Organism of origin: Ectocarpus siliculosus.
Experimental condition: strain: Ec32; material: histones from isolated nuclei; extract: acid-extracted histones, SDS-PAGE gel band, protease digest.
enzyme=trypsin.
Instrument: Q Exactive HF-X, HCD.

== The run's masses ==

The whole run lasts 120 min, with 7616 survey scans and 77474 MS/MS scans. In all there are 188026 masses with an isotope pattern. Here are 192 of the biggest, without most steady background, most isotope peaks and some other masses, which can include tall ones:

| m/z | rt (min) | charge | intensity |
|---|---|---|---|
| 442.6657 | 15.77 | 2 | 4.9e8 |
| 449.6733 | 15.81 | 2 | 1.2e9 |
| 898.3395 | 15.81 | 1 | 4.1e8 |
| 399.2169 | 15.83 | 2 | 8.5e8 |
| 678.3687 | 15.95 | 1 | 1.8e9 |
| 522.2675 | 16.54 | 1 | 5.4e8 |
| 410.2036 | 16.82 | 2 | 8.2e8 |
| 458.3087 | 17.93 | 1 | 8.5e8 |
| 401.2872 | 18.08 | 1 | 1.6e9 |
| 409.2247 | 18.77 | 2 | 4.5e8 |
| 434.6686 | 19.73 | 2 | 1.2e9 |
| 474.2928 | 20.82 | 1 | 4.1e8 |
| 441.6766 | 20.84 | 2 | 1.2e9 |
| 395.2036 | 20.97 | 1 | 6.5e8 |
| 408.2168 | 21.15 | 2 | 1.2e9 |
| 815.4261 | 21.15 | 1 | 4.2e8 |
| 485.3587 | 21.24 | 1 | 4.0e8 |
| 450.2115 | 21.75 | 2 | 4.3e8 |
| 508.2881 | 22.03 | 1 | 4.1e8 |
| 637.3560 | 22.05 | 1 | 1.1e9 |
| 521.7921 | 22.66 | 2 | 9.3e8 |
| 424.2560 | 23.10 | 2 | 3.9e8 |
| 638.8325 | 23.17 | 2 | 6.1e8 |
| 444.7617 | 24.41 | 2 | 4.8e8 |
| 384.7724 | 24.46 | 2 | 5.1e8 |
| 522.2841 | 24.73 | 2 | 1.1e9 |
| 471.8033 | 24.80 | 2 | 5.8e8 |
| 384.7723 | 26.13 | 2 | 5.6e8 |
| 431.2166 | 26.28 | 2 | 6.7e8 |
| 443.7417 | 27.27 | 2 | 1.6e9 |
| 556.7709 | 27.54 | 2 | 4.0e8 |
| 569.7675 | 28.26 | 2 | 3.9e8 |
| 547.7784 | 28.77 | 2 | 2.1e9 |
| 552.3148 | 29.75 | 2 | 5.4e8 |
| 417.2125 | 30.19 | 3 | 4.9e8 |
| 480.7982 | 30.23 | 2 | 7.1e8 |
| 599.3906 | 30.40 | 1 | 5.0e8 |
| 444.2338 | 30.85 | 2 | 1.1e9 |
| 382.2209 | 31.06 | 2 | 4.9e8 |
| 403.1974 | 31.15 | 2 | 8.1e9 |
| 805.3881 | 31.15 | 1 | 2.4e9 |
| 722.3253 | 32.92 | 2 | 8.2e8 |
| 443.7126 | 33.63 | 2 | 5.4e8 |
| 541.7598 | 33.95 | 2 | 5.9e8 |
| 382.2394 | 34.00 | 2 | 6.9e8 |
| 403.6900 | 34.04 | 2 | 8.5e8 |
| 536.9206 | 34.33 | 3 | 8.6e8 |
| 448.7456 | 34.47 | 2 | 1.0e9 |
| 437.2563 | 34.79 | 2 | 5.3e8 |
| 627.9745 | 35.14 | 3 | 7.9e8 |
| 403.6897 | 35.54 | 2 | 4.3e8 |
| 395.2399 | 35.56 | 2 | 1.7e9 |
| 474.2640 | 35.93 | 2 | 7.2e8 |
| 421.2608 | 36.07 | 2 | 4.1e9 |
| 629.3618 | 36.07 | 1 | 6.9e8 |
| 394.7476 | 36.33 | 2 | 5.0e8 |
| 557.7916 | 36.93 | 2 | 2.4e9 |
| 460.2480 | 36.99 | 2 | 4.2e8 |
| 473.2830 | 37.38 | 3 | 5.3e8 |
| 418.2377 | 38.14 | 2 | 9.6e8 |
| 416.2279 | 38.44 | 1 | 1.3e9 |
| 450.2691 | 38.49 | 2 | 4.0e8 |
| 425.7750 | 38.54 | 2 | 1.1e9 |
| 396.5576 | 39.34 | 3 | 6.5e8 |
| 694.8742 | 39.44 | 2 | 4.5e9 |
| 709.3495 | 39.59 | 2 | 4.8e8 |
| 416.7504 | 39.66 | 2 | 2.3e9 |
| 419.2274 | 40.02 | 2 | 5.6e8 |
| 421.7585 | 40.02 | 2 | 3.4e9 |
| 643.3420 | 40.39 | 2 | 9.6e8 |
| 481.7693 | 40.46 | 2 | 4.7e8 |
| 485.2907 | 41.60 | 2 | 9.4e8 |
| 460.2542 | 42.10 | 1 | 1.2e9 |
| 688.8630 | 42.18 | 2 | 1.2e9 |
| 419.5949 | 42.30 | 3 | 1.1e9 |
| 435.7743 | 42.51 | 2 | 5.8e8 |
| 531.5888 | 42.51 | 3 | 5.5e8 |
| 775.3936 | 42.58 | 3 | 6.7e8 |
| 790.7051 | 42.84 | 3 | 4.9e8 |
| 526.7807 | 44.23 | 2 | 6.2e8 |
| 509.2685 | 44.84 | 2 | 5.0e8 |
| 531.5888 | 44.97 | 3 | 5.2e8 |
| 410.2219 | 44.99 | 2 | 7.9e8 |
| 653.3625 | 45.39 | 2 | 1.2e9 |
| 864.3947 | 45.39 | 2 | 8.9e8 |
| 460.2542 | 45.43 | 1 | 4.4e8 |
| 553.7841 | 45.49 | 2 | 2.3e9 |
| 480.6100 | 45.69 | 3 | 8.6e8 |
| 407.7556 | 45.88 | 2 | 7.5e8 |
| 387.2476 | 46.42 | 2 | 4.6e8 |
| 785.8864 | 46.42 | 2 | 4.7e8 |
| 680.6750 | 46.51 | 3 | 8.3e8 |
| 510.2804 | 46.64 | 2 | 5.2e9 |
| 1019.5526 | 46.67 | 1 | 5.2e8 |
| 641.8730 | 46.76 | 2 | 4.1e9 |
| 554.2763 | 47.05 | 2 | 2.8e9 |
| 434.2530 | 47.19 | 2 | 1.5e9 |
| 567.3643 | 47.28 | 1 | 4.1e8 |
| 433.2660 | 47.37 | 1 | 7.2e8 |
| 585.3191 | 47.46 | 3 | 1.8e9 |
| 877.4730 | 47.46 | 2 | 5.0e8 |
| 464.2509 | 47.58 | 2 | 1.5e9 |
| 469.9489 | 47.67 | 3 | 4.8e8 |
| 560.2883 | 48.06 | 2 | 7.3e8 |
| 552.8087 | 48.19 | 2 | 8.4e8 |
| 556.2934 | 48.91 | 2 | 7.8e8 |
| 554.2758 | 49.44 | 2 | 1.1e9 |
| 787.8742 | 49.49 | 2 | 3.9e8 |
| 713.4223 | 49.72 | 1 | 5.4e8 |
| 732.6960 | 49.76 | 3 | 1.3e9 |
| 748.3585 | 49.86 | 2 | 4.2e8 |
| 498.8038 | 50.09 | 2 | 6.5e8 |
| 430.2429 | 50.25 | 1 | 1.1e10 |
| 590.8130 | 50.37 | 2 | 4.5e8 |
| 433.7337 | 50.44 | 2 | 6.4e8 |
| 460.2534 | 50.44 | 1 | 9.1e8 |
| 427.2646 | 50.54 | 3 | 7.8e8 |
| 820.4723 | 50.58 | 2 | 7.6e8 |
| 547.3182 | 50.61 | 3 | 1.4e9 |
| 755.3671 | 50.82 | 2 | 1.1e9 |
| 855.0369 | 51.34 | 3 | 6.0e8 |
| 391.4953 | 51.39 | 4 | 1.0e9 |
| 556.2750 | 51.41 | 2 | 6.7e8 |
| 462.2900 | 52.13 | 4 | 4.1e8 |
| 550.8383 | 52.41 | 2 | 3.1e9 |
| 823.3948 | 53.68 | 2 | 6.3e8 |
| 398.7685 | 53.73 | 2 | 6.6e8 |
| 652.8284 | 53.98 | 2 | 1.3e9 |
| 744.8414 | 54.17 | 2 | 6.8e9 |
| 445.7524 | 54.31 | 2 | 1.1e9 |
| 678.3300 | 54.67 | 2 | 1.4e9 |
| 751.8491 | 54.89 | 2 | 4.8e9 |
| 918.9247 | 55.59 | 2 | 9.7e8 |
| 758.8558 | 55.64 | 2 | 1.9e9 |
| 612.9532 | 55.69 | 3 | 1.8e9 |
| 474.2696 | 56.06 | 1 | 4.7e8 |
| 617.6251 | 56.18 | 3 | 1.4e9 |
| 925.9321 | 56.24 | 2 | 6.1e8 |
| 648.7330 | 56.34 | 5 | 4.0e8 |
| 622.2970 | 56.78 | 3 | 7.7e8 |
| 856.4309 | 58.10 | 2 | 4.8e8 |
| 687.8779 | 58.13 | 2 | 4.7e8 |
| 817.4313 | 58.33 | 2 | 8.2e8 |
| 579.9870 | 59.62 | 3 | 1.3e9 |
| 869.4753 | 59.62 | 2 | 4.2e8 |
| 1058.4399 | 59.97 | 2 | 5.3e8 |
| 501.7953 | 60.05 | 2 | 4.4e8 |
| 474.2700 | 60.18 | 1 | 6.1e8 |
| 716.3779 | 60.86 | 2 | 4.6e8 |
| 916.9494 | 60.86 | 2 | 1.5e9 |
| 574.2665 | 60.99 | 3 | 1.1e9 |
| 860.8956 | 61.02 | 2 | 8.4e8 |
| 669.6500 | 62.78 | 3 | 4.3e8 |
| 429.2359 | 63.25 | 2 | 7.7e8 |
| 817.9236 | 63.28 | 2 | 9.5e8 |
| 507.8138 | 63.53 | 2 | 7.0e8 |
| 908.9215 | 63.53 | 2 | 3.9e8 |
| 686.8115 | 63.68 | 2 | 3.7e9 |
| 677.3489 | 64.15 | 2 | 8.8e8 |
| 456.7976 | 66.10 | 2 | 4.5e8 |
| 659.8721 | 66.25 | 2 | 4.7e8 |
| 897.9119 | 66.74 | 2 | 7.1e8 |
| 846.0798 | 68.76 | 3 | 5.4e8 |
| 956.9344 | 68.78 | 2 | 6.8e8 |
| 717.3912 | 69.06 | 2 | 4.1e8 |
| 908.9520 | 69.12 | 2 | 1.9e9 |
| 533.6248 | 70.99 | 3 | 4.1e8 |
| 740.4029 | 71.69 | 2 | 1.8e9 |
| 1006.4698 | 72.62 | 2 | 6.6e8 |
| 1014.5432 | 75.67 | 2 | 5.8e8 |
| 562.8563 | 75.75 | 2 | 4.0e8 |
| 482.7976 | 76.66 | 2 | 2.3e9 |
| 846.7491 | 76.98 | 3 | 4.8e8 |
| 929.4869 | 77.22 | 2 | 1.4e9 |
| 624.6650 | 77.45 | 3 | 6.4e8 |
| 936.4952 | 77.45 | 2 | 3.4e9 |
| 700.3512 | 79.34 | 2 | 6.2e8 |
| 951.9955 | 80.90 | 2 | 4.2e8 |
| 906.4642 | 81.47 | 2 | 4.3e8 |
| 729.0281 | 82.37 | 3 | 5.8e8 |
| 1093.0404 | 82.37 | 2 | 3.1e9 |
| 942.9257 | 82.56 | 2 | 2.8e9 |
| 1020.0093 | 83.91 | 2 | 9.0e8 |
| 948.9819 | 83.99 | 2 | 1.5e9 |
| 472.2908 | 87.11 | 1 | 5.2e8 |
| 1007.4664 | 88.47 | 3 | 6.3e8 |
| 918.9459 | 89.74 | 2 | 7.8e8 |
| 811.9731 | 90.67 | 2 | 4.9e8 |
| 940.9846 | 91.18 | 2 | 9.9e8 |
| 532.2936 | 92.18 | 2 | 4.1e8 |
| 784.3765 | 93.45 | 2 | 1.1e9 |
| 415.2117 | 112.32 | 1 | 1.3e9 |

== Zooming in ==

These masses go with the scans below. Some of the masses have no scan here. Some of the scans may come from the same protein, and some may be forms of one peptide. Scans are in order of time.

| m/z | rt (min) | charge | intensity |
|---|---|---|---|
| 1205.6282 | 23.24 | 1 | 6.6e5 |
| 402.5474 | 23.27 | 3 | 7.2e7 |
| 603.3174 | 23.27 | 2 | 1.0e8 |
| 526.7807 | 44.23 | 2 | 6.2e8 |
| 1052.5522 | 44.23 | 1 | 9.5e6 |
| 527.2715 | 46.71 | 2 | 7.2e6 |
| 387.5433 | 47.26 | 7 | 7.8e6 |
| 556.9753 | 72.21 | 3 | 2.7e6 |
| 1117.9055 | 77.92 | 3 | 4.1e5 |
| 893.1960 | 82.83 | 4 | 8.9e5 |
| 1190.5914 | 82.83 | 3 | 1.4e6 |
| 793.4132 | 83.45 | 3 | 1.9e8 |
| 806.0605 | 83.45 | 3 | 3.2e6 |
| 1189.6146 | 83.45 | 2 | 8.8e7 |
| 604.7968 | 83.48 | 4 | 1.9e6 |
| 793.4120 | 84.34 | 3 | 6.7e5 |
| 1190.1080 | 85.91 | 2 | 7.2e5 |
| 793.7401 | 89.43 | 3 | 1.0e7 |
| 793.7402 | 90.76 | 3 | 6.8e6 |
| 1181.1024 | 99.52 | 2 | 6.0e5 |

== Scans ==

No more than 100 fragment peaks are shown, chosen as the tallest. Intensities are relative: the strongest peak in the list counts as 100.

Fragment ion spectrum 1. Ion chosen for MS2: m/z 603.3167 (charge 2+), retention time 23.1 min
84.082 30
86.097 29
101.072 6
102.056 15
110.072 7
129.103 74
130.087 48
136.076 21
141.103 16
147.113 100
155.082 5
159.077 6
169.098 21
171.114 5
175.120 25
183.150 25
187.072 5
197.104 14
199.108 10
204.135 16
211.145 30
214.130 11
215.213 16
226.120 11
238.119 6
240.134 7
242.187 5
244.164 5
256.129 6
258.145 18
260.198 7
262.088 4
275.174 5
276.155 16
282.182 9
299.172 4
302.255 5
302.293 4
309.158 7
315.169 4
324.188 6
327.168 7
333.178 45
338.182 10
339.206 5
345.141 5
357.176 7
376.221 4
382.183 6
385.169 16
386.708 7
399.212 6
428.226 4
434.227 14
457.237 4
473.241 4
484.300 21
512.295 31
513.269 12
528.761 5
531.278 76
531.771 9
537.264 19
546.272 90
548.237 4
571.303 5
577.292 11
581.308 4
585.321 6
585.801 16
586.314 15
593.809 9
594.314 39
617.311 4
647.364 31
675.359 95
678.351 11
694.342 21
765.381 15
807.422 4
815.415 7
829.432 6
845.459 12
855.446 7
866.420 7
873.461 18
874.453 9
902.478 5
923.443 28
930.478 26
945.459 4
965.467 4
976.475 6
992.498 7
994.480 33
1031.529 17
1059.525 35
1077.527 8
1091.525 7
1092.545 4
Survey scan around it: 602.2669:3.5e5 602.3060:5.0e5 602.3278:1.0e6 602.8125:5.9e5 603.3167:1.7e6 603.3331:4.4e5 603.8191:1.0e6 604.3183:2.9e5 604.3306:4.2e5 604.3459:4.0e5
Best hit: GRGQIYPTGEK
Confidence: 0.99
Identified fragments:
84.08	imm. K-17
86.10	imm. L/I
101.07	imm. Q
102.06	imm. E
129.10	y1-18
130.09	y1-17
136.08	imm. Y
147.11	y1
159.08	int(TG)
171.11	int(PT-28)
187.07	int(GE)
197.10	b2-17
199.11	int(PT)
214.13	b2
238.12	int(PTG-18)
256.13	int(PTG)
258.15	y2-18
276.16	y2
299.17	int(GQI)
315.17	y3-18
333.18	y3
338.18	b6^2+
382.18	b4-17
386.71	b7^2+
399.21	b4
428.23	b8-18^2+
434.23	y4
457.24	b9-17^2+
484.30	a5
512.30	b5
513.27	y5-18
531.28	y5
594.31	parent-18^2+
647.36	a6
675.36	b6
694.34	y6
807.42	y7
845.46	a8
855.45	b8-18
873.46	b8
930.48	b9
992.50	y9
1031.53	a10
1059.53	b10

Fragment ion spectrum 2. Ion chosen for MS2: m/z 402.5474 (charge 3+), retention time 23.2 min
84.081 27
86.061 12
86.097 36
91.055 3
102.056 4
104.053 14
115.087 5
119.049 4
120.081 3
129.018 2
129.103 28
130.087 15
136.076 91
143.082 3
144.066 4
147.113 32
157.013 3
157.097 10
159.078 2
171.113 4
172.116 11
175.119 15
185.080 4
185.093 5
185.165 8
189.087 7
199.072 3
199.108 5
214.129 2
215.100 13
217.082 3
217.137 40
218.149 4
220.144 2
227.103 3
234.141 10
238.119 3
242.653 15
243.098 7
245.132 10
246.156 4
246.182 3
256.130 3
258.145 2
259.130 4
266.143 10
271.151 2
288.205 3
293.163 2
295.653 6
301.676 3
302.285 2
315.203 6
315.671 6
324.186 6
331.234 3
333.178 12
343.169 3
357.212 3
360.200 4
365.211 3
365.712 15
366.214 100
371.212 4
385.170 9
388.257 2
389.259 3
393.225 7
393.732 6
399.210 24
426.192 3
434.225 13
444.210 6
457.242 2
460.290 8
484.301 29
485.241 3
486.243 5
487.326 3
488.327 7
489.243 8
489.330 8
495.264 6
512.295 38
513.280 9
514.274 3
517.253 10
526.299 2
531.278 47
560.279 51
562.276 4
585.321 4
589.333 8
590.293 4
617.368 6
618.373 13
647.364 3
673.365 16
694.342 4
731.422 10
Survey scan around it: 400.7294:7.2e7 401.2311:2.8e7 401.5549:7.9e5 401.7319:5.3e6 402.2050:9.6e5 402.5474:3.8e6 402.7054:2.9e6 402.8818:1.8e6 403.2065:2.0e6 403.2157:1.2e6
Same neutral mass as scan 1, at another charge and at about the same time. Recurring here: scan 1's b2, b4, b5, y1, y3, y4, y5 and y6.
Best hit: GRGQIYPTGEK
Confidence: 0.99
Identified fragments:
84.08	imm. K-17
86.10	imm. L/I
102.06	imm. E
129.10	y1-18
130.09	y1-17
136.08	imm. Y
147.11	y1
214.13	b2
238.12	int(PTG-18)
256.13	int(PTG)
258.15	y2-18
259.13	y2-17
266.14	y5^2+
271.15	b3
333.18	y3
385.17	int(PTGE)
399.21	b4
434.23	y4
484.30	a5
495.26	b5-17
512.30	b5
531.28	y5
694.34	y6

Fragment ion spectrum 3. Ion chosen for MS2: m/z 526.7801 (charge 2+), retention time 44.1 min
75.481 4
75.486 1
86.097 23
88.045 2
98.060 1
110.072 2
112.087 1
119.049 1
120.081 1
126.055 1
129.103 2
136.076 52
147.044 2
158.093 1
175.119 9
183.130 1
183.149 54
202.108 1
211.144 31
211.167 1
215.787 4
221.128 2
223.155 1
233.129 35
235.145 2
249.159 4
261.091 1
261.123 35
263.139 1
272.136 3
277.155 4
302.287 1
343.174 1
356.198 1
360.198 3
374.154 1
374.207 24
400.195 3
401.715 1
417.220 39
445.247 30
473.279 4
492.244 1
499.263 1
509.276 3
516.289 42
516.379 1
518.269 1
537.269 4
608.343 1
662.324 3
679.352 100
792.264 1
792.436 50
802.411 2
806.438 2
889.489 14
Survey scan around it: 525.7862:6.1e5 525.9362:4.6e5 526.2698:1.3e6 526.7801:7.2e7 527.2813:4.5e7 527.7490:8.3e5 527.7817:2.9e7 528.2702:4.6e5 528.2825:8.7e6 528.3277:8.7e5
Best hit: YPIYVGANR
Confidence: 0.99
Identified fragments:
86.10	imm. L/I
112.09	imm. R-17
136.08	imm. Y
158.09	y1-17
175.12	y1
183.15	int(PI-28)
211.14	int(PI)
233.13	a2
235.15	int(YV-28)
249.16	int(IY-28)
261.12	b2
263.14	int(YV)
272.14	y2-17
277.16	int(IY)
343.17	y3-17
356.20	b3-18
360.20	y3
374.21	b3
400.20	y4-17
417.22	y4
445.25	y8^2+
473.28	int(PIYV)
499.26	y5-17
509.28	a4
516.29	y5
518.27	parent-17^2+
537.27	b4
662.32	y6-17
679.35	y6
792.44	y7
889.49	y8

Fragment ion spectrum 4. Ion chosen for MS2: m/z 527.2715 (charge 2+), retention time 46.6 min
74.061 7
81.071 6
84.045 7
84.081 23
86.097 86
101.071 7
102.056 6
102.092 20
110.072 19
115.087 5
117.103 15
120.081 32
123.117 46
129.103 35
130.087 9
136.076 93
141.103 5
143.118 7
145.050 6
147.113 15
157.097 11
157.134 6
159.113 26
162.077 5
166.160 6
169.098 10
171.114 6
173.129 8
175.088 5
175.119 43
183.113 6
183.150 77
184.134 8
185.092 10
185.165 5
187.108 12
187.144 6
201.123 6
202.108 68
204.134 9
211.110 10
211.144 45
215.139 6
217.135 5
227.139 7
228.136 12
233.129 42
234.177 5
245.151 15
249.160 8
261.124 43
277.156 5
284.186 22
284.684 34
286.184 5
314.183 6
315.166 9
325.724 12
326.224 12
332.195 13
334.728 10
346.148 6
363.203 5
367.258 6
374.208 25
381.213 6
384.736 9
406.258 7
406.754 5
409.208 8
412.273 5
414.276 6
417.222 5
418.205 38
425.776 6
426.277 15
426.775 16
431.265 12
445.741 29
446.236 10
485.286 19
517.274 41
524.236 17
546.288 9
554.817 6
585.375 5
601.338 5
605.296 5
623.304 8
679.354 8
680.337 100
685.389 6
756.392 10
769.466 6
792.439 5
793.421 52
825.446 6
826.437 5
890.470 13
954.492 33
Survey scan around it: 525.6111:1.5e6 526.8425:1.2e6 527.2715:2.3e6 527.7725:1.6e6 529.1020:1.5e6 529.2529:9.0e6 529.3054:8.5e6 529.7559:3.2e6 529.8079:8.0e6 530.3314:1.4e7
Relative to scan 3, this peptide measures about 0.98 Da heavier. Shared peaks include scan 3's b2, b3 and y1. Moved by the same mass: that scan's y4 to 418.21, y5 to 517.27, y6 to 680.34, y7 to 793.42, y8 to 890.47.
Best hit: YPIYVGAN[Deamidated]R
Confidence: 0.98
Identified fragments:
86.10	imm. L/I
136.08	imm. Y
175.12	y1
228.14	int(VGA)
233.13	a2
261.12	b2
374.21	b3
418.21	y4
445.74	y8^2+
517.27	y5
601.34	int(PIYVGA)
680.34	y6
793.42	y7
890.47	y8

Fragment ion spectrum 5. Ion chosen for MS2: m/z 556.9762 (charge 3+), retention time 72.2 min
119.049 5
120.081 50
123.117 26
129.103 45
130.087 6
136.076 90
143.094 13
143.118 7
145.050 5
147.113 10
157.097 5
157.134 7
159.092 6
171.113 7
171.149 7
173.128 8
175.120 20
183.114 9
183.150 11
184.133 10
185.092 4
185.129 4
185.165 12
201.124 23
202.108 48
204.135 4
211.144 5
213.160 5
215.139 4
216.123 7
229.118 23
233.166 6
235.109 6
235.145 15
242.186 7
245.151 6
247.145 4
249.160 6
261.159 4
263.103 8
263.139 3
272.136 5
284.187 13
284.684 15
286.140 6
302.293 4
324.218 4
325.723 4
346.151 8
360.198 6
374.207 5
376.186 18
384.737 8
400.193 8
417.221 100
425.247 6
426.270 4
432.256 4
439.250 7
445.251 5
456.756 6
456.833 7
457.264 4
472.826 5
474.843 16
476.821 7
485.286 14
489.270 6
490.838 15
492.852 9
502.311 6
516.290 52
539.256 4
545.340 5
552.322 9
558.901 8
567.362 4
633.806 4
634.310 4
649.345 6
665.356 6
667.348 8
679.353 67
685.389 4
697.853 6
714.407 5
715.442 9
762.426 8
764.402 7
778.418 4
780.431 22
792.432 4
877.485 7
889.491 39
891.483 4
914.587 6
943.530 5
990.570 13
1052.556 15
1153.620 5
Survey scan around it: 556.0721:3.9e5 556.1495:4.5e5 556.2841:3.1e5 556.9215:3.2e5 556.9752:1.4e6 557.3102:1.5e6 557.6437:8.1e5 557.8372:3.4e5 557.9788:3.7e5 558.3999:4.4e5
Compared with scan 3, this peptide measures about 616.36 Da heavier. Shared peaks include scan 3's y1, y3, y4, y5, y6, y7, y8 and y8^2+. Shifted by that mass: scan 3's b2 to 877.49 (b7 here), b3 to 990.57 (b8 here), b4 to 1153.62 (b9 here).
Best hit: IN[Deamidated]FLKYPIYVGANR
Confidence: 0.99
Identified fragments:
120.08	imm. F
129.10	int(VG-28)
136.08	imm. Y
157.10	int(VG)
175.12	y1
183.15	int(PI-28)
201.12	a2
211.14	int(PI)
229.12	b2
233.17	int(FL-28)
235.11	int(N[Deamidated]F-28)
235.15	int(YV-28)
242.19	int(LK)
261.16	int(FL)
263.10	int(N[Deamidated]F)
263.14	int(YV)
272.14	y2-17
360.20	y3
374.21	int(YPI)
376.19	b3
400.19	y4-17
417.22	y4
439.25	b7^2+
445.25	y8^2+
489.27	b4
516.29	y5
552.32	int(FLKY)
679.35	y6
762.43	b6-18
778.42	y13^2+
780.43	b6
792.43	y7
877.49	b7
889.49	y8
990.57	b8
1052.56	y9
1153.62	b9

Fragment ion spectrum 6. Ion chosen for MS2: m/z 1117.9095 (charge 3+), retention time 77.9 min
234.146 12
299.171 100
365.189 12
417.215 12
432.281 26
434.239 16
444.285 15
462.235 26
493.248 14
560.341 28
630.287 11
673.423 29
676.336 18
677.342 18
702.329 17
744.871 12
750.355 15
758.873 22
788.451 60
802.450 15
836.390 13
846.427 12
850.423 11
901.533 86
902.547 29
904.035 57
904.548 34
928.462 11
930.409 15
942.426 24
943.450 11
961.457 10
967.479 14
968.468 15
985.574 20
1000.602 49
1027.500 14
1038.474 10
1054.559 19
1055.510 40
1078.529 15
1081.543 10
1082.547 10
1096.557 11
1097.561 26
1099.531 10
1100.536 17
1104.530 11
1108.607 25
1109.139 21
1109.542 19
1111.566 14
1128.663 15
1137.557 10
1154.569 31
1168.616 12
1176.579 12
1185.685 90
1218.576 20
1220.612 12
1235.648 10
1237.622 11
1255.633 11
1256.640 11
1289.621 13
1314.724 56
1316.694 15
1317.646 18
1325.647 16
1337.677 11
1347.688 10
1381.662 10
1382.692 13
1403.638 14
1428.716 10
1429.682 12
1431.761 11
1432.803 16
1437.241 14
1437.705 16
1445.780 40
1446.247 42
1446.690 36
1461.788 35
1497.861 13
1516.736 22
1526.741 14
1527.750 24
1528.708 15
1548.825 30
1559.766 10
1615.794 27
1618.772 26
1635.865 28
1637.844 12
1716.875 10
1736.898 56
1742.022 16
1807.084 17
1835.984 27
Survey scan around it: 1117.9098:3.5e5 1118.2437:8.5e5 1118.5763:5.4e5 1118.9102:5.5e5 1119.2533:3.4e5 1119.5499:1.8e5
Best hit: GQIYPTGEKSNNNIVTSSFEGQVIDIQTLAK
Confidence: 0.99
Identified fragments:
299.17	b3
432.28	y4
434.24	a4
462.24	b4
560.34	y5
673.42	y6
702.33	b13^2+
750.36	b14-17^2+
758.87	b14^2+
788.45	y7
850.42	b16-17^2+
901.53	y8
1000.60	y9
1128.66	y10
1185.69	y11
1289.62	b12
1314.72	y12
1337.68	y25-18^2+
1403.64	b13
1437.24	y27-17^2+
1461.79	y13
1516.74	b14
1548.83	y14
1615.79	b15
1635.87	y15
1716.88	b16
1736.90	y16
1835.98	y17

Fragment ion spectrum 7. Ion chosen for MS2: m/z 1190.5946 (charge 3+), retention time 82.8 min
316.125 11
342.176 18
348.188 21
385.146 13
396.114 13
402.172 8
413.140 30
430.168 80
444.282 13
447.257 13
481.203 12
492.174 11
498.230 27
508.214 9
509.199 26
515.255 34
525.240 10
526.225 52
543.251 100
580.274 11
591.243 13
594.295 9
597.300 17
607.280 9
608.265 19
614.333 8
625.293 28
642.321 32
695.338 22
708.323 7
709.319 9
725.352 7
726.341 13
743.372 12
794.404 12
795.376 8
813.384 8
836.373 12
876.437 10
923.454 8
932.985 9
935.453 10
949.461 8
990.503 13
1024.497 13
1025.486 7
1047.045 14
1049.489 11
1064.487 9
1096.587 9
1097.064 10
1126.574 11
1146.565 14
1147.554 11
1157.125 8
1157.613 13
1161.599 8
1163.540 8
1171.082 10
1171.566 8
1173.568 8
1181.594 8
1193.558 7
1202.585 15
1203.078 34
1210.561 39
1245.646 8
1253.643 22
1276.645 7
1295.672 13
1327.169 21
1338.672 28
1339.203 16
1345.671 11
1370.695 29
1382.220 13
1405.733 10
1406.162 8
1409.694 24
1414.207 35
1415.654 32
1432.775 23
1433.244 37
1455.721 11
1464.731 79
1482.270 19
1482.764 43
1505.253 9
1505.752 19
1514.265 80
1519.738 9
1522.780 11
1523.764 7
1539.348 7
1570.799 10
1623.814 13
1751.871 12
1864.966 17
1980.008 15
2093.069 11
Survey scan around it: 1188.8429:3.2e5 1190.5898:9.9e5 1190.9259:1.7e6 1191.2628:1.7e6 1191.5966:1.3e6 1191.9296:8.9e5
Best hit: SNNNIVTSSFEGQVIDIQTLAKGETEVTM[Oxidation]VNSK
Confidence: 0.99
Identified fragments:
316.13	b3
342.18	int(NNI)
348.19	y3
402.17	a4
413.14	b4-17
430.17	b4
447.26	y4
515.26	a5
525.24	b5-18
526.23	b5-17
543.25	b5
594.30	y5
625.29	b6-17
642.32	b6
695.34	y6
725.35	b7-18
726.34	b7-17
743.37	b7
794.40	y7
813.38	b8-17
876.44	y16^2+
923.45	y8
932.99	y17^2+
990.50	y18^2+
1024.50	y9
1047.05	y19^2+
1064.49	b10
1096.59	y20^2+
1146.57	y11-64
1193.56	b11
1210.56	y11
1253.64	y23^2+
1327.17	y24^2+
1338.67	y12
1370.70	y25^2+
1409.69	y13
1414.21	y26^2+
1455.72	y27-18^2+
1464.73	y27^2+
1482.27	y28-64^2+
1482.76	y28-64^2+ 13C
1505.25	y28-18^2+
1505.75	y14-17
1514.27	y28^2+
1522.78	y14
1570.80	y29^2+
1623.81	y15
1751.87	y16
1864.97	y17
1980.01	y18
2093.07	y19

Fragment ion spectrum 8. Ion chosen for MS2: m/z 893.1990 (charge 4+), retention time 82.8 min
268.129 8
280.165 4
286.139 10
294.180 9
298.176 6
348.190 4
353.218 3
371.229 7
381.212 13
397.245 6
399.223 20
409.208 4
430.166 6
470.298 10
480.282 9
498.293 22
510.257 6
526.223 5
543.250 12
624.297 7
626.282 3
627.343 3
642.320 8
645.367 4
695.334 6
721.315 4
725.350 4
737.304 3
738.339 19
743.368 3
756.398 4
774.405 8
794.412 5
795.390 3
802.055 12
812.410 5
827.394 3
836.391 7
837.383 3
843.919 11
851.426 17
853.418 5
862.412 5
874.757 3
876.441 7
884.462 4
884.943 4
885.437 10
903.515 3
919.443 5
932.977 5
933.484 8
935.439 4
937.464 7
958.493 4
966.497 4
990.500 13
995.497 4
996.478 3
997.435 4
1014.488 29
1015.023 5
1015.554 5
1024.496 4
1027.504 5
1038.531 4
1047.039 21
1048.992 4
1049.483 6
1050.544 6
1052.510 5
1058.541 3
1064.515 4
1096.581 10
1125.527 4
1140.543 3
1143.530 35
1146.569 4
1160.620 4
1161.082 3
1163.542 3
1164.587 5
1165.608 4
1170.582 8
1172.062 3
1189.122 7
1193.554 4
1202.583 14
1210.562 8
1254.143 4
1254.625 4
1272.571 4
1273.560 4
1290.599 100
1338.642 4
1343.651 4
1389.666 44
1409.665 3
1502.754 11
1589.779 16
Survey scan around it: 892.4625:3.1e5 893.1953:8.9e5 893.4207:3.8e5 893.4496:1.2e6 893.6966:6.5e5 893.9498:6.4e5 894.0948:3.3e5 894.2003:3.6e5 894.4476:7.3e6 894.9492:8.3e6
Same neutral mass as scan 7, in a different charge state and at about the same time. Recurring here: scan 7's y7, y9, y11, y16^2+, y17^2+, y18^2+, y19^2+ and y20^2+.
Best hit: SNNNIVTSSFEGQVIDIQTLAKGETEVTM[Oxidation]VNSK
Confidence: 0.99
Identified fragments:
348.19	y3
430.17	b4
526.22	b5-17
543.25	b5
642.32	b6
695.33	y6
725.35	b7-18
743.37	b7
794.41	y7
812.41	y15^2+
876.44	y16^2+
932.98	y17^2+
933.48	y17^2+ 13C
990.50	y18^2+
1024.50	y9
1038.53	y19-17^2+
1047.04	y19^2+
1064.52	b10
1096.58	y20^2+
1146.57	y11-64
1160.62	y21^2+
1189.12	y22^2+
1193.55	b11
1210.56	y11
1338.64	y12

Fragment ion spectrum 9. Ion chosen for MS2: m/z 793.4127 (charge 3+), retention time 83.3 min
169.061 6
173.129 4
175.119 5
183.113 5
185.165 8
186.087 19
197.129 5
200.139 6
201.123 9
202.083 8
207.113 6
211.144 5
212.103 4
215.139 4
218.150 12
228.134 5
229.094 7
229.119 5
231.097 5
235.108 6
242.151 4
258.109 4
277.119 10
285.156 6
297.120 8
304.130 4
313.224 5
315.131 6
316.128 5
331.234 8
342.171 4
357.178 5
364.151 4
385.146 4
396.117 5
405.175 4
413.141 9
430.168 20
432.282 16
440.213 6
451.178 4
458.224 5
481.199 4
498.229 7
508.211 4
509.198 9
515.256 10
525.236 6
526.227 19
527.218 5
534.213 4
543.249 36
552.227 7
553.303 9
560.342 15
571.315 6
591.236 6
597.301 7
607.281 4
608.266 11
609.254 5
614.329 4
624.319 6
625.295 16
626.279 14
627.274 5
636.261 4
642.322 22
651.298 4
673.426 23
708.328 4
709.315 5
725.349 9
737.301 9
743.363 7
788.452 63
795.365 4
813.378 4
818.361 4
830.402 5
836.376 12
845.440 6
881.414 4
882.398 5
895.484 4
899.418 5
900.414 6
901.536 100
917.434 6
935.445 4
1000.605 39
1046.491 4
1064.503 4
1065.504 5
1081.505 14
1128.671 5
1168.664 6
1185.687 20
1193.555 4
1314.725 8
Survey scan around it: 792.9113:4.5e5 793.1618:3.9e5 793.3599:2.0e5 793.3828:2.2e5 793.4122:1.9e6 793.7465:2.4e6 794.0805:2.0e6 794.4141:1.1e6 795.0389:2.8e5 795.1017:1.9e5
Relative to scan 6, the neutral mass is about 973.49 Da lighter. Recurring here: that scan's y5, y6, y7, y8, y9, y10, y11 and y12. Moved by the same mass: scan 6's b12 to 316.13 (b3 here), b14 to 543.25 (b5 here).
Best hit: SNNNIVTSSFEGQVIDIQTLAK
Confidence: 0.99
Identified fragments:
186.09	int(GQ)
197.13	int(TL-18)
200.14	y2-18
201.12	y2-17
202.08	b2
207.11	int(SF-28)
215.14	int(TL)
218.15	y2
228.13	int(NI)
229.09	int(NN)
229.12	int(ID)
235.11	int(SF)
242.15	int(IQ)
277.12	int(FE)
285.16	int(GQV)
297.12	int(EGQ-18)
313.22	y3-18
315.13	int(EGQ)
316.13	b3
331.23	y3
357.18	int(DIQ)
364.15	int(SFE)
413.14	b4-17
430.17	b4
432.28	y4
458.22	int(DIQT)
515.26	a5
526.23	b5-17
543.25	b5
560.34	y5
614.33	a6
625.30	b6-17
642.32	b6
673.43	y6
743.36	b7
788.45	y7
813.38	b8-17
830.40	b8
899.42	b9-18
900.41	b9-17
901.54	y8
917.43	b9
1000.61	y9
1046.49	b10-18
1064.50	b10
1065.50	b10 13C
1128.67	y10
1168.66	y11-17
1185.69	y11
1193.56	b11
1314.73	y12

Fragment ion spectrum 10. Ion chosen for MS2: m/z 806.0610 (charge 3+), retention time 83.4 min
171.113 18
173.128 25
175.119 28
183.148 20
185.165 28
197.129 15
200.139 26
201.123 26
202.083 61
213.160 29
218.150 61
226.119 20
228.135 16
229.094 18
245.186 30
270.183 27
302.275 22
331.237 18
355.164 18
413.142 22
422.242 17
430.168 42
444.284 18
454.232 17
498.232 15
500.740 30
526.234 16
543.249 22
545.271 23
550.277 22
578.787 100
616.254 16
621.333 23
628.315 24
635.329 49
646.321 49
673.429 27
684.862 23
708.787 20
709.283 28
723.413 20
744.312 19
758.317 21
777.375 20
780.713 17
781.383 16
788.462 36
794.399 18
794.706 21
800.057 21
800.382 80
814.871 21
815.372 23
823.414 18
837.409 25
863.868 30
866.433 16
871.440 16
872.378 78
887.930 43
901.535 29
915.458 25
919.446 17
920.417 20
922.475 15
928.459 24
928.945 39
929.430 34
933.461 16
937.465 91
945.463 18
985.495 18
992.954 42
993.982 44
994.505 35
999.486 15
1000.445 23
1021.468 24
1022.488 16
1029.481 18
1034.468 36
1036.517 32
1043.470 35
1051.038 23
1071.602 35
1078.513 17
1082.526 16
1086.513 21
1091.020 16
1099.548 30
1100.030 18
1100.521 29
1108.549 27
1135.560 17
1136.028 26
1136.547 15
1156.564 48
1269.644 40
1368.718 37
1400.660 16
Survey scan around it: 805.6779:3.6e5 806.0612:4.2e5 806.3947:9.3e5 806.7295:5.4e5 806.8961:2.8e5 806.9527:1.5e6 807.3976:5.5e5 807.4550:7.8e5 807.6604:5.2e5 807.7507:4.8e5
Against scan 9, the neutral mass is about 37.94 Da heavier. The peaks in common include that scan's b2, b4, b5, y2, y3, y6, y7 and y8.
Best hit: SNNNIVTSSFEGQVIDIQTLAK, carrying a calcium ion in place of two protons (+37.947 Da) at an undetermined site
Confidence: 0.90
Identified fragments:
200.14	y2-18
201.12	y2-17
202.08	b2
218.15	y2
331.24	y3
413.14	b4-17
430.17	b4
526.23	b5-17
543.25	b5
673.43	y6
788.46	y7
800.06	parent-18^3+
800.38	parent-17^3+
837.41	y15^2+
887.93	y16^2+
901.54	y8
928.46	y17-18^2+
928.95	y17-17^2+
937.47	y17^2+
985.50	y18-17^2+
1051.04	y19^2+
1099.55	y20-17^2+
1156.56	y21-17^2+

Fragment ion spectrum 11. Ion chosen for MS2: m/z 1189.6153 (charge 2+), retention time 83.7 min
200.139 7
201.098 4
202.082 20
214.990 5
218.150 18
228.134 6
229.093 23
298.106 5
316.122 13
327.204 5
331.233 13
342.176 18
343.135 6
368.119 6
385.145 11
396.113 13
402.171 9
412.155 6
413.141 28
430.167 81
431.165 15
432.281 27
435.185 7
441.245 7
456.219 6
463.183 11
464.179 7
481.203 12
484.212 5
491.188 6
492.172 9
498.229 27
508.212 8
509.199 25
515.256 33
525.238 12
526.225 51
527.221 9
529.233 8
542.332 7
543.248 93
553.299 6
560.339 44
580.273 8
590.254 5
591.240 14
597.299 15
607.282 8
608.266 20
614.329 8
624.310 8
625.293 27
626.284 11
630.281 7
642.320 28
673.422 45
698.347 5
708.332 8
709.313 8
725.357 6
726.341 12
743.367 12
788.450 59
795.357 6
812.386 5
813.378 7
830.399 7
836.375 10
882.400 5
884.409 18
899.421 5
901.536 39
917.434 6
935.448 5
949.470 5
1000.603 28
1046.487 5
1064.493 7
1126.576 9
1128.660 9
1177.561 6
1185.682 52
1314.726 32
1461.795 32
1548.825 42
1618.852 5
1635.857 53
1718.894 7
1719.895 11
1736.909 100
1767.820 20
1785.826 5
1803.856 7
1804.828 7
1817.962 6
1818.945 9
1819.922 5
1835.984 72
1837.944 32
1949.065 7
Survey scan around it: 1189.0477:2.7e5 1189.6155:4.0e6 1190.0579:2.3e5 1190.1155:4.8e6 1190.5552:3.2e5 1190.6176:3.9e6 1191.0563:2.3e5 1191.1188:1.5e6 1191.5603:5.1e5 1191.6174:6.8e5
Same neutral mass as scan 9, at another charge and at about the same time. Shared peaks include scan 9's y5, y6, y7, y8, y9, y10, y11 and y12.
Best hit: SNNNIVTSSFEGQVIDIQTLAK
Confidence: 0.99
Identified fragments:
200.14	y2-18
201.10	int(NN-28)
202.08	b2
218.15	y2
228.13	int(NI)
229.09	int(NN)
316.12	b3
327.20	int(NIV)
331.23	y3
342.18	int(NNI)
343.14	int(NNN)
402.17	a4
412.16	b4-18
413.14	b4-17
430.17	b4
432.28	y4
441.25	int(NNIV)
456.22	int(NNNI)
515.26	a5
525.24	b5-18
526.23	b5-17
542.33	y5-18
543.25	b5
560.34	y5
614.33	a6
624.31	b6-18
625.29	b6-17
642.32	b6
673.42	y6
725.36	b7-18
726.34	b7-17
743.37	b7
788.45	y7
812.39	b8-18
813.38	b8-17
830.40	b8
899.42	b9-18
901.54	y8
917.43	b9
1000.60	y9
1046.49	b10-18
1064.49	b10
1128.66	y10
1185.68	y11
1314.73	y12
1461.80	y13
1548.83	y14
1635.86	y15
1718.89	y16-18
1719.90	y16-18 13C
1736.91	y16
1817.96	y17-18
1818.95	y17-17
1835.98	y17
1949.07	y18

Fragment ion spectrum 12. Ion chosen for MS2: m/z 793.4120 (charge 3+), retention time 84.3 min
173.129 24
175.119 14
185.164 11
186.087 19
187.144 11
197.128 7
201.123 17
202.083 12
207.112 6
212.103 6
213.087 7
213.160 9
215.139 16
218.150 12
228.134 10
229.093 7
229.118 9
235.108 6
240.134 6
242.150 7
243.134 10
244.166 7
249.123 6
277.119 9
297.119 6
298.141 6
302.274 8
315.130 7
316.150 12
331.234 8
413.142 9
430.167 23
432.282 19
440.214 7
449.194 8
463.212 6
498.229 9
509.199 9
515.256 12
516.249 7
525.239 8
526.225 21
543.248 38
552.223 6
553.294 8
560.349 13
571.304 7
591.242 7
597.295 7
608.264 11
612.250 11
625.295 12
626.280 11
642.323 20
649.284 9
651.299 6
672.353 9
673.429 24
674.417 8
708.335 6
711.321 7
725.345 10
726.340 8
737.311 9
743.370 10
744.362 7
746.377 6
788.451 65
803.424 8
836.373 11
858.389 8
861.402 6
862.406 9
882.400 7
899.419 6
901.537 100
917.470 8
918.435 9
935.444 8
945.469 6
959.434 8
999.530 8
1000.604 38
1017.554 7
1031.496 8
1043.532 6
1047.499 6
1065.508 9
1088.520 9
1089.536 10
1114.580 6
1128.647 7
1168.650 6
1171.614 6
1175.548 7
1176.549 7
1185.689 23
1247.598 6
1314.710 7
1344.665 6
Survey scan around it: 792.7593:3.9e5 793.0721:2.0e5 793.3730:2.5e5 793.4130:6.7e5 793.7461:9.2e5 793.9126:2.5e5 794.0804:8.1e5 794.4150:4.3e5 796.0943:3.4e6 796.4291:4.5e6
Same neutral mass as scan 11, in a different charge state. Shared peaks include scan 11's y5, y6, y7, y8, y9, y10, y11 and y12.
Best hit: SNNNIVTSSFEGQVIDIQTLAK
Confidence: 0.99
Identified fragments:
185.16	int(IV-28)
186.09	int(GQ)
187.14	int(TL-28)
197.13	int(TL-18)
201.12	y2-17
202.08	b2
207.11	int(SF-28)
213.16	int(IV)
215.14	int(TL)
218.15	y2
228.13	int(NI)
229.09	int(NN)
229.12	int(ID)
235.11	int(SF)
242.15	int(IQ)
249.12	int(FE-28)
277.12	int(FE)
297.12	int(EGQ-18)
315.13	int(EGQ)
331.23	y3
413.14	b4-17
430.17	b4
432.28	y4
515.26	a5
525.24	b5-18
526.23	b5-17
543.25	b5
560.35	y5
625.30	b6-17
642.32	b6
673.43	y6
726.34	b7-17
743.37	b7
788.45	y7
899.42	b9-18
901.54	y8
1000.60	y9
1128.65	y10
1168.65	y11-17
1175.55	b11-18
1176.55	b11-18 13C
1185.69	y11
1314.71	y12

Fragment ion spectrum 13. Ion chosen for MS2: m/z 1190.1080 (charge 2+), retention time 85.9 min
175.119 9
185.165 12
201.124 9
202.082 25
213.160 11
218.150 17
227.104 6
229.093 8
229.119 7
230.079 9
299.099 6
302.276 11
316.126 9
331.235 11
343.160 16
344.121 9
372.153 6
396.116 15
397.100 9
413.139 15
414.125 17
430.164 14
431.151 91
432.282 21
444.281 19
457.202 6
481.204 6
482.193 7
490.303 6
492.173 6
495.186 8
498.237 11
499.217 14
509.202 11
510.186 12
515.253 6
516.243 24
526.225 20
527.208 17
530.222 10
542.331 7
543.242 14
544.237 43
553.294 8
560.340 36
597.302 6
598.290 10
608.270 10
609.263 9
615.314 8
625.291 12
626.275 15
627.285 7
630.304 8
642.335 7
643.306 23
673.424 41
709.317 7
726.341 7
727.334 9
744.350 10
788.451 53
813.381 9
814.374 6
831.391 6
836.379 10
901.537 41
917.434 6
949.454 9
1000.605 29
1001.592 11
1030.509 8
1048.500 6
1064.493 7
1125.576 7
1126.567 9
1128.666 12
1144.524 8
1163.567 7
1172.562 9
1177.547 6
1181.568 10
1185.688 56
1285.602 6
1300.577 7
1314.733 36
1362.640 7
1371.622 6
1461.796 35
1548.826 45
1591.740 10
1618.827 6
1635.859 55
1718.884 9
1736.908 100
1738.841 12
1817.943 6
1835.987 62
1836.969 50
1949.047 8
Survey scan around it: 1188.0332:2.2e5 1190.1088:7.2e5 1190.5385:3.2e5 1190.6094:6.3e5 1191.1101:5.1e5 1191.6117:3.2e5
Relative to scan 9, this peptide measures about 0.99 Da heavier. The peaks in common include that scan's y5, y6, y7, y8, y9, y10, y11 and y12. Shifted by that mass: that scan's b4 to 431.15, b5 to 544.24, b6 to 643.31, b7 to 744.35, b8 to 831.39.
Best hit: SNNN[Deamidated]IVTSSFEGQVIDIQTLAK
Confidence: 0.80
Other contenders: SNN[Deamidated]NIVTSSFEGQVIDIQTLAK, 0.15
Identified fragments (first sequence):
185.17	int(IV-28)
201.12	y2-17
202.08	b2
213.16	int(IV)
218.15	y2
229.09	int(NN)
229.12	int(N[Deamidated]I)
230.08	int(NN[Deamidated])
299.10	b3-17
316.13	b3
331.24	y3
343.16	int(NN[Deamidated]I)
344.12	int(NNN[Deamidated])
413.14	b4-18
414.13	b4-17
431.15	b4
432.28	y4
457.20	int(NNN[Deamidated]I)
516.24	a5
526.23	b5-18
527.21	b5-17
542.33	y5-18
544.24	b5
560.34	y5
615.31	a6
625.29	b6-18
626.28	b6-17
643.31	b6
673.42	y6
726.34	b7-18
727.33	b7-17
744.35	b7
788.45	y7
813.38	b8-18
831.39	b8
901.54	y8
1000.61	y9
1128.67	y10
1185.69	y11
1314.73	y12
1461.80	y13
1548.83	y14
1618.83	y15-17
1635.86	y15
1718.88	y16-18
1736.91	y16
1835.99	y17
1949.05	y18

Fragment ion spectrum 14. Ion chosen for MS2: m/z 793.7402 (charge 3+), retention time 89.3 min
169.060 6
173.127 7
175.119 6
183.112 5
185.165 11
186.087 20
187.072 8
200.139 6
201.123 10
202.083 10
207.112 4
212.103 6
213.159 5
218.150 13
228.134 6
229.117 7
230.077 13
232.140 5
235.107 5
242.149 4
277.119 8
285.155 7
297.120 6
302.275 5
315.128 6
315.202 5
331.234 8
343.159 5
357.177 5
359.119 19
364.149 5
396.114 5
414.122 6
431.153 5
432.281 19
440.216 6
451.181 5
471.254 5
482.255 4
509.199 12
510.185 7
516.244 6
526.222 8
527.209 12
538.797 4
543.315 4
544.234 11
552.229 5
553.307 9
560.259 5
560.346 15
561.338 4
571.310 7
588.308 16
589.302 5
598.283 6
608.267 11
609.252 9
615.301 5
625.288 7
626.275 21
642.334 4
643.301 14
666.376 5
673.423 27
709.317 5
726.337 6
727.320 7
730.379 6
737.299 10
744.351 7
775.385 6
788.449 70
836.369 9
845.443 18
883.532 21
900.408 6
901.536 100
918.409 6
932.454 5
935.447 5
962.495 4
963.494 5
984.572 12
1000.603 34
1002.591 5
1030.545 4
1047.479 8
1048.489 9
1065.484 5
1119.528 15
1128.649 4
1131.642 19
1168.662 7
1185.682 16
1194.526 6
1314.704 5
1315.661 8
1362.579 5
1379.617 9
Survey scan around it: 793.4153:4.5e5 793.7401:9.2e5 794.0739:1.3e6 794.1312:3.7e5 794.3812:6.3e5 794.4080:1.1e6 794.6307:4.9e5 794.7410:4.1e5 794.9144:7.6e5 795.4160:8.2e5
Compared with scan 9, the neutral mass is about 0.98 Da heavier. Recurring here: that scan's y4, y5, y6, y7, y8, y9, y10 and y11. Shifted by that mass: that scan's b4 to 431.15, b5 to 544.23, b6 to 643.30, b7 to 744.35, b9 to 918.41.
Best hit: SNN[Deamidated]NIVTSSFEGQVIDIQTLAK
Confidence: 0.50
Other contenders: SNNN[Deamidated]IVTSSFEGQVIDIQTLAK, 0.30; SN[Deamidated]NNIVTSSFEGQVIDIQTLAK, 0.15
Identified fragments (first sequence):
169.06	int(EG-18)
185.17	int(IV-28)
186.09	int(GQ)
187.07	int(EG)
200.14	y2-18
201.12	y2-17
202.08	b2
207.11	int(SF-28)
213.16	int(IV)
218.15	y2
228.13	int(NI)
229.12	int(ID)
230.08	int(NN[Deamidated])
235.11	int(SF)
242.15	int(IQ)
277.12	int(FE)
285.16	int(GQV)
297.12	int(EGQ-18)
315.13	int(EGQ)
331.23	y3
343.16	int(N[Deamidated]NI)
357.18	int(DIQ)
364.15	int(SFE)
414.12	b4-17
431.15	b4
432.28	y4
451.18	int(SSFE)
516.24	a5
526.22	b5-18
527.21	b5-17
543.32	y5-17
544.23	b5
560.35	y5
625.29	b6-18
626.28	b6-17
643.30	b6
673.42	y6
726.34	b7-18
727.32	b7-17
744.35	b7
788.45	y7
883.53	y8-18
900.41	b9-18
901.54	y8
918.41	b9
1000.60	y9
1047.48	b10-18
1048.49	b10-18 13C
1065.48	b10
1128.65	y10
1168.66	y11-17
1185.68	y11
1194.53	b11
1362.58	b13-17
1379.62	b13

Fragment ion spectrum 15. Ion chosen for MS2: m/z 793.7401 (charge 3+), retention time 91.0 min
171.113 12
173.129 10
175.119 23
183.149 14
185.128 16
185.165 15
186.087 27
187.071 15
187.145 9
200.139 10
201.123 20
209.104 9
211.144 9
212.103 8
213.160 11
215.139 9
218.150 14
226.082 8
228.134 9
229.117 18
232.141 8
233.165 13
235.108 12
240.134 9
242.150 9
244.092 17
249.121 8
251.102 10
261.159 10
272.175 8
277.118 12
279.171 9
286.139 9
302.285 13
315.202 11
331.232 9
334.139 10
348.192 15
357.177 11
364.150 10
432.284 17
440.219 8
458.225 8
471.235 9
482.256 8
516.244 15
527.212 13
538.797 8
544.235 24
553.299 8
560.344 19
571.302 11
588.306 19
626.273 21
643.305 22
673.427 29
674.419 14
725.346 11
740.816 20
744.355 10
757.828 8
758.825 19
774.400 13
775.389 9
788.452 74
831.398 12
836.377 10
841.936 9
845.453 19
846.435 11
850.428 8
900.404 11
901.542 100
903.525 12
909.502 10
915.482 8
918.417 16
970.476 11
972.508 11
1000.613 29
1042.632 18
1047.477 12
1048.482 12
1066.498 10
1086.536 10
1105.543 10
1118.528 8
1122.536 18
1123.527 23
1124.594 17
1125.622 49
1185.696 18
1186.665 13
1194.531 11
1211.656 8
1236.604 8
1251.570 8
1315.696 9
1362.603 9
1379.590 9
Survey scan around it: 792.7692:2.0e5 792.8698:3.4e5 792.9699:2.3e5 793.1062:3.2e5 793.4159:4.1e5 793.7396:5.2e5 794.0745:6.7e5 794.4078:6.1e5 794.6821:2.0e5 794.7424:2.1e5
Relative to scan 9, the neutral mass is about 0.98 Da heavier. Shared peaks include scan 9's y3, y4, y5, y6, y7, y8, y9 and y11. Shifted by that mass: scan 9's b5 to 544.24, b6 to 643.31, b7 to 744.36, b8 to 831.40, b9 to 918.42.
Best hit: SN[Deamidated]NNIVTSSFEGQVIDIQTLAK
Confidence: 0.50
Other contenders: SNN[Deamidated]NIVTSSFEGQVIDIQTLAK, 0.35; SNNN[Deamidated]IVTSSFEGQVIDIQTLAK, 0.10
Identified fragments (first sequence):
200.14	y2-18
201.12	y2-17
218.15	y2
331.23	y3
334.14	int(FEG)
357.18	int(DIQ)
364.15	int(SFE)
432.28	y4
458.23	int(DIQT)
516.24	a5
527.21	b5-17
544.24	b5
560.34	y5
626.27	b6-17
643.31	b6
673.43	y6
744.36	b7
788.45	y7
831.40	b8
900.40	b9-18
901.54	y8
909.50	y17-18^2+
918.42	b9
1000.61	y9
1047.48	b10-18
1048.48	b10-18 13C
1185.70	y11
1194.53	b11
1251.57	b12
1362.60	b13-17
1379.59	b13

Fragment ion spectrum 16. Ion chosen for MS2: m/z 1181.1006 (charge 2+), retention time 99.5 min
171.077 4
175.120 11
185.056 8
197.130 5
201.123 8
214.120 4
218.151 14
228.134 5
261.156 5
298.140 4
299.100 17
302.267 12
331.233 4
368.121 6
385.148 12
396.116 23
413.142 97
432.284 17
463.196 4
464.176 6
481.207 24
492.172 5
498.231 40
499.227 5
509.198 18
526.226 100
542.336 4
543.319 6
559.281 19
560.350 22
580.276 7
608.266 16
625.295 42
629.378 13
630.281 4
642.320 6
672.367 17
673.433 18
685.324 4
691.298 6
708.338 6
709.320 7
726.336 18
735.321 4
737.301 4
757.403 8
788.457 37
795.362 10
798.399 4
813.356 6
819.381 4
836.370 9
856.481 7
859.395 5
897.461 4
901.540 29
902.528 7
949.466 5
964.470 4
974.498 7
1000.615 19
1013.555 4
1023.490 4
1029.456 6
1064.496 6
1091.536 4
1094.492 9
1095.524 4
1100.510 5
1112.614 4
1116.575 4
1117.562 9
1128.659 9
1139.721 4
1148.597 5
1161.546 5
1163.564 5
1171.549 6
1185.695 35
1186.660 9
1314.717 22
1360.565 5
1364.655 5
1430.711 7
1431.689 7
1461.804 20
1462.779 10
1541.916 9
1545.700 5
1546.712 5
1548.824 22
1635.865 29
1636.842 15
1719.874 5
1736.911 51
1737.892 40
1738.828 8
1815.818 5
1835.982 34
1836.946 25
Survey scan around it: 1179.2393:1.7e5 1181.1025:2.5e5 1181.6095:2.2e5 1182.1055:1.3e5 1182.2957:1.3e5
Best hit: SN[Ammonia-loss]NNIVTSSFEGQVIDIQTLAK
Confidence: 0.50
Other contenders: SNN[Ammonia-loss]NIVTSSFEGQVIDIQTLAK, 0.20; SNNN[Ammonia-loss]IVTSSFEGQVIDIQTLAK, 0.05
Identified fragments (first sequence):
185.06	b2
201.12	y2-17
218.15	y2
228.13	int(NI)
299.10	b3
331.23	y3
385.15	a4
396.12	b4-17
413.14	b4
432.28	y4
498.23	a5
509.20	b5-17
526.23	b5
542.34	y5-18
543.32	y5-17
560.35	y5
608.27	b6-17
625.30	b6
673.43	y6
708.34	b7-18
709.32	b7-17
726.34	b7
788.46	y7
795.36	b8-18
901.54	y8
1000.62	y9
1029.46	b10-18
1128.66	y10
1185.70	y11
1314.72	y12
1461.80	y13
1548.82	y14
1635.87	y15
1719.87	y16-17
1736.91	y16
1835.98	y17

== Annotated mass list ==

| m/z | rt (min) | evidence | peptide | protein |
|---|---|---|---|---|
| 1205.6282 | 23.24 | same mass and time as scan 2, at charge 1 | GRGQIYPTGEK | petA |
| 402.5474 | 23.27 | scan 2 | GRGQIYPTGEK | petA |
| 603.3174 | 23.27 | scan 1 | GRGQIYPTGEK | petA |
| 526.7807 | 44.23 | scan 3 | YPIYVGANR | petA |
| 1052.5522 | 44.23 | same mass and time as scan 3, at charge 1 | YPIYVGANR | petA |
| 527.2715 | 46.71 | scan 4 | YPIYVGAN[Deamidated]R | petA |
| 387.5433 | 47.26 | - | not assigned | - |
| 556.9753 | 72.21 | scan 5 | IN[Deamidated]FLKYPIYVGANR | petA |
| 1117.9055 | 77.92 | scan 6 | GQIYPTGEKSNNNIVTSSFEGQVIDIQTLAK | petA |
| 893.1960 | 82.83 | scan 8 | SNNNIVTSSFEGQVIDIQTLAKGETEVTM[Oxidation]VNSK | petA |
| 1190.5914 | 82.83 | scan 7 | SNNNIVTSSFEGQVIDIQTLAKGETEVTM[Oxidation]VNSK | petA |
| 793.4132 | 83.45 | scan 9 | SNNNIVTSSFEGQVIDIQTLAK | petA |
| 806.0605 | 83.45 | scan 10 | SNNNIVTSSFEGQVIDIQTLAK with a calcium ion in place of two protons (+37.947 Da); the site is not settled | petA |
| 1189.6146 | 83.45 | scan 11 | SNNNIVTSSFEGQVIDIQTLAK | petA |
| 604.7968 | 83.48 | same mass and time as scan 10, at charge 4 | SNNNIVTSSFEGQVIDIQTLAK + a calcium ion in place of two protons (+37.947 Da) (site open) | petA |
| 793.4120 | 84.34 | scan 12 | SNNNIVTSSFEGQVIDIQTLAK | petA |
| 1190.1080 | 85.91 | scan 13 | SNNN[Deamidated]IVTSSFEGQVIDIQTLAK (site uncertain) | petA |
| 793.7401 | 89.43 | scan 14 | SNN[Deamidated]NIVTSSFEGQVIDIQTLAK (site uncertain) | petA |
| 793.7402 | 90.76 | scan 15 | SN[Deamidated]NNIVTSSFEGQVIDIQTLAK (site uncertain) | petA |
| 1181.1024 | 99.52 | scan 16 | SN[Ammonia-loss]NNIVTSSFEGQVIDIQTLAK (only a guess) | petA, if the peptide is right |

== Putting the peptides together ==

- Scans 1, 2, 3, 4, 5, 6, 7, 8, 9, 10, 11, 12, 13, 14 and 15: 6 peptides of Cytochrome f (petA, D1J7B1). These scans cover residues 172-229 of its 315 residues. Scan 16 may belong here too.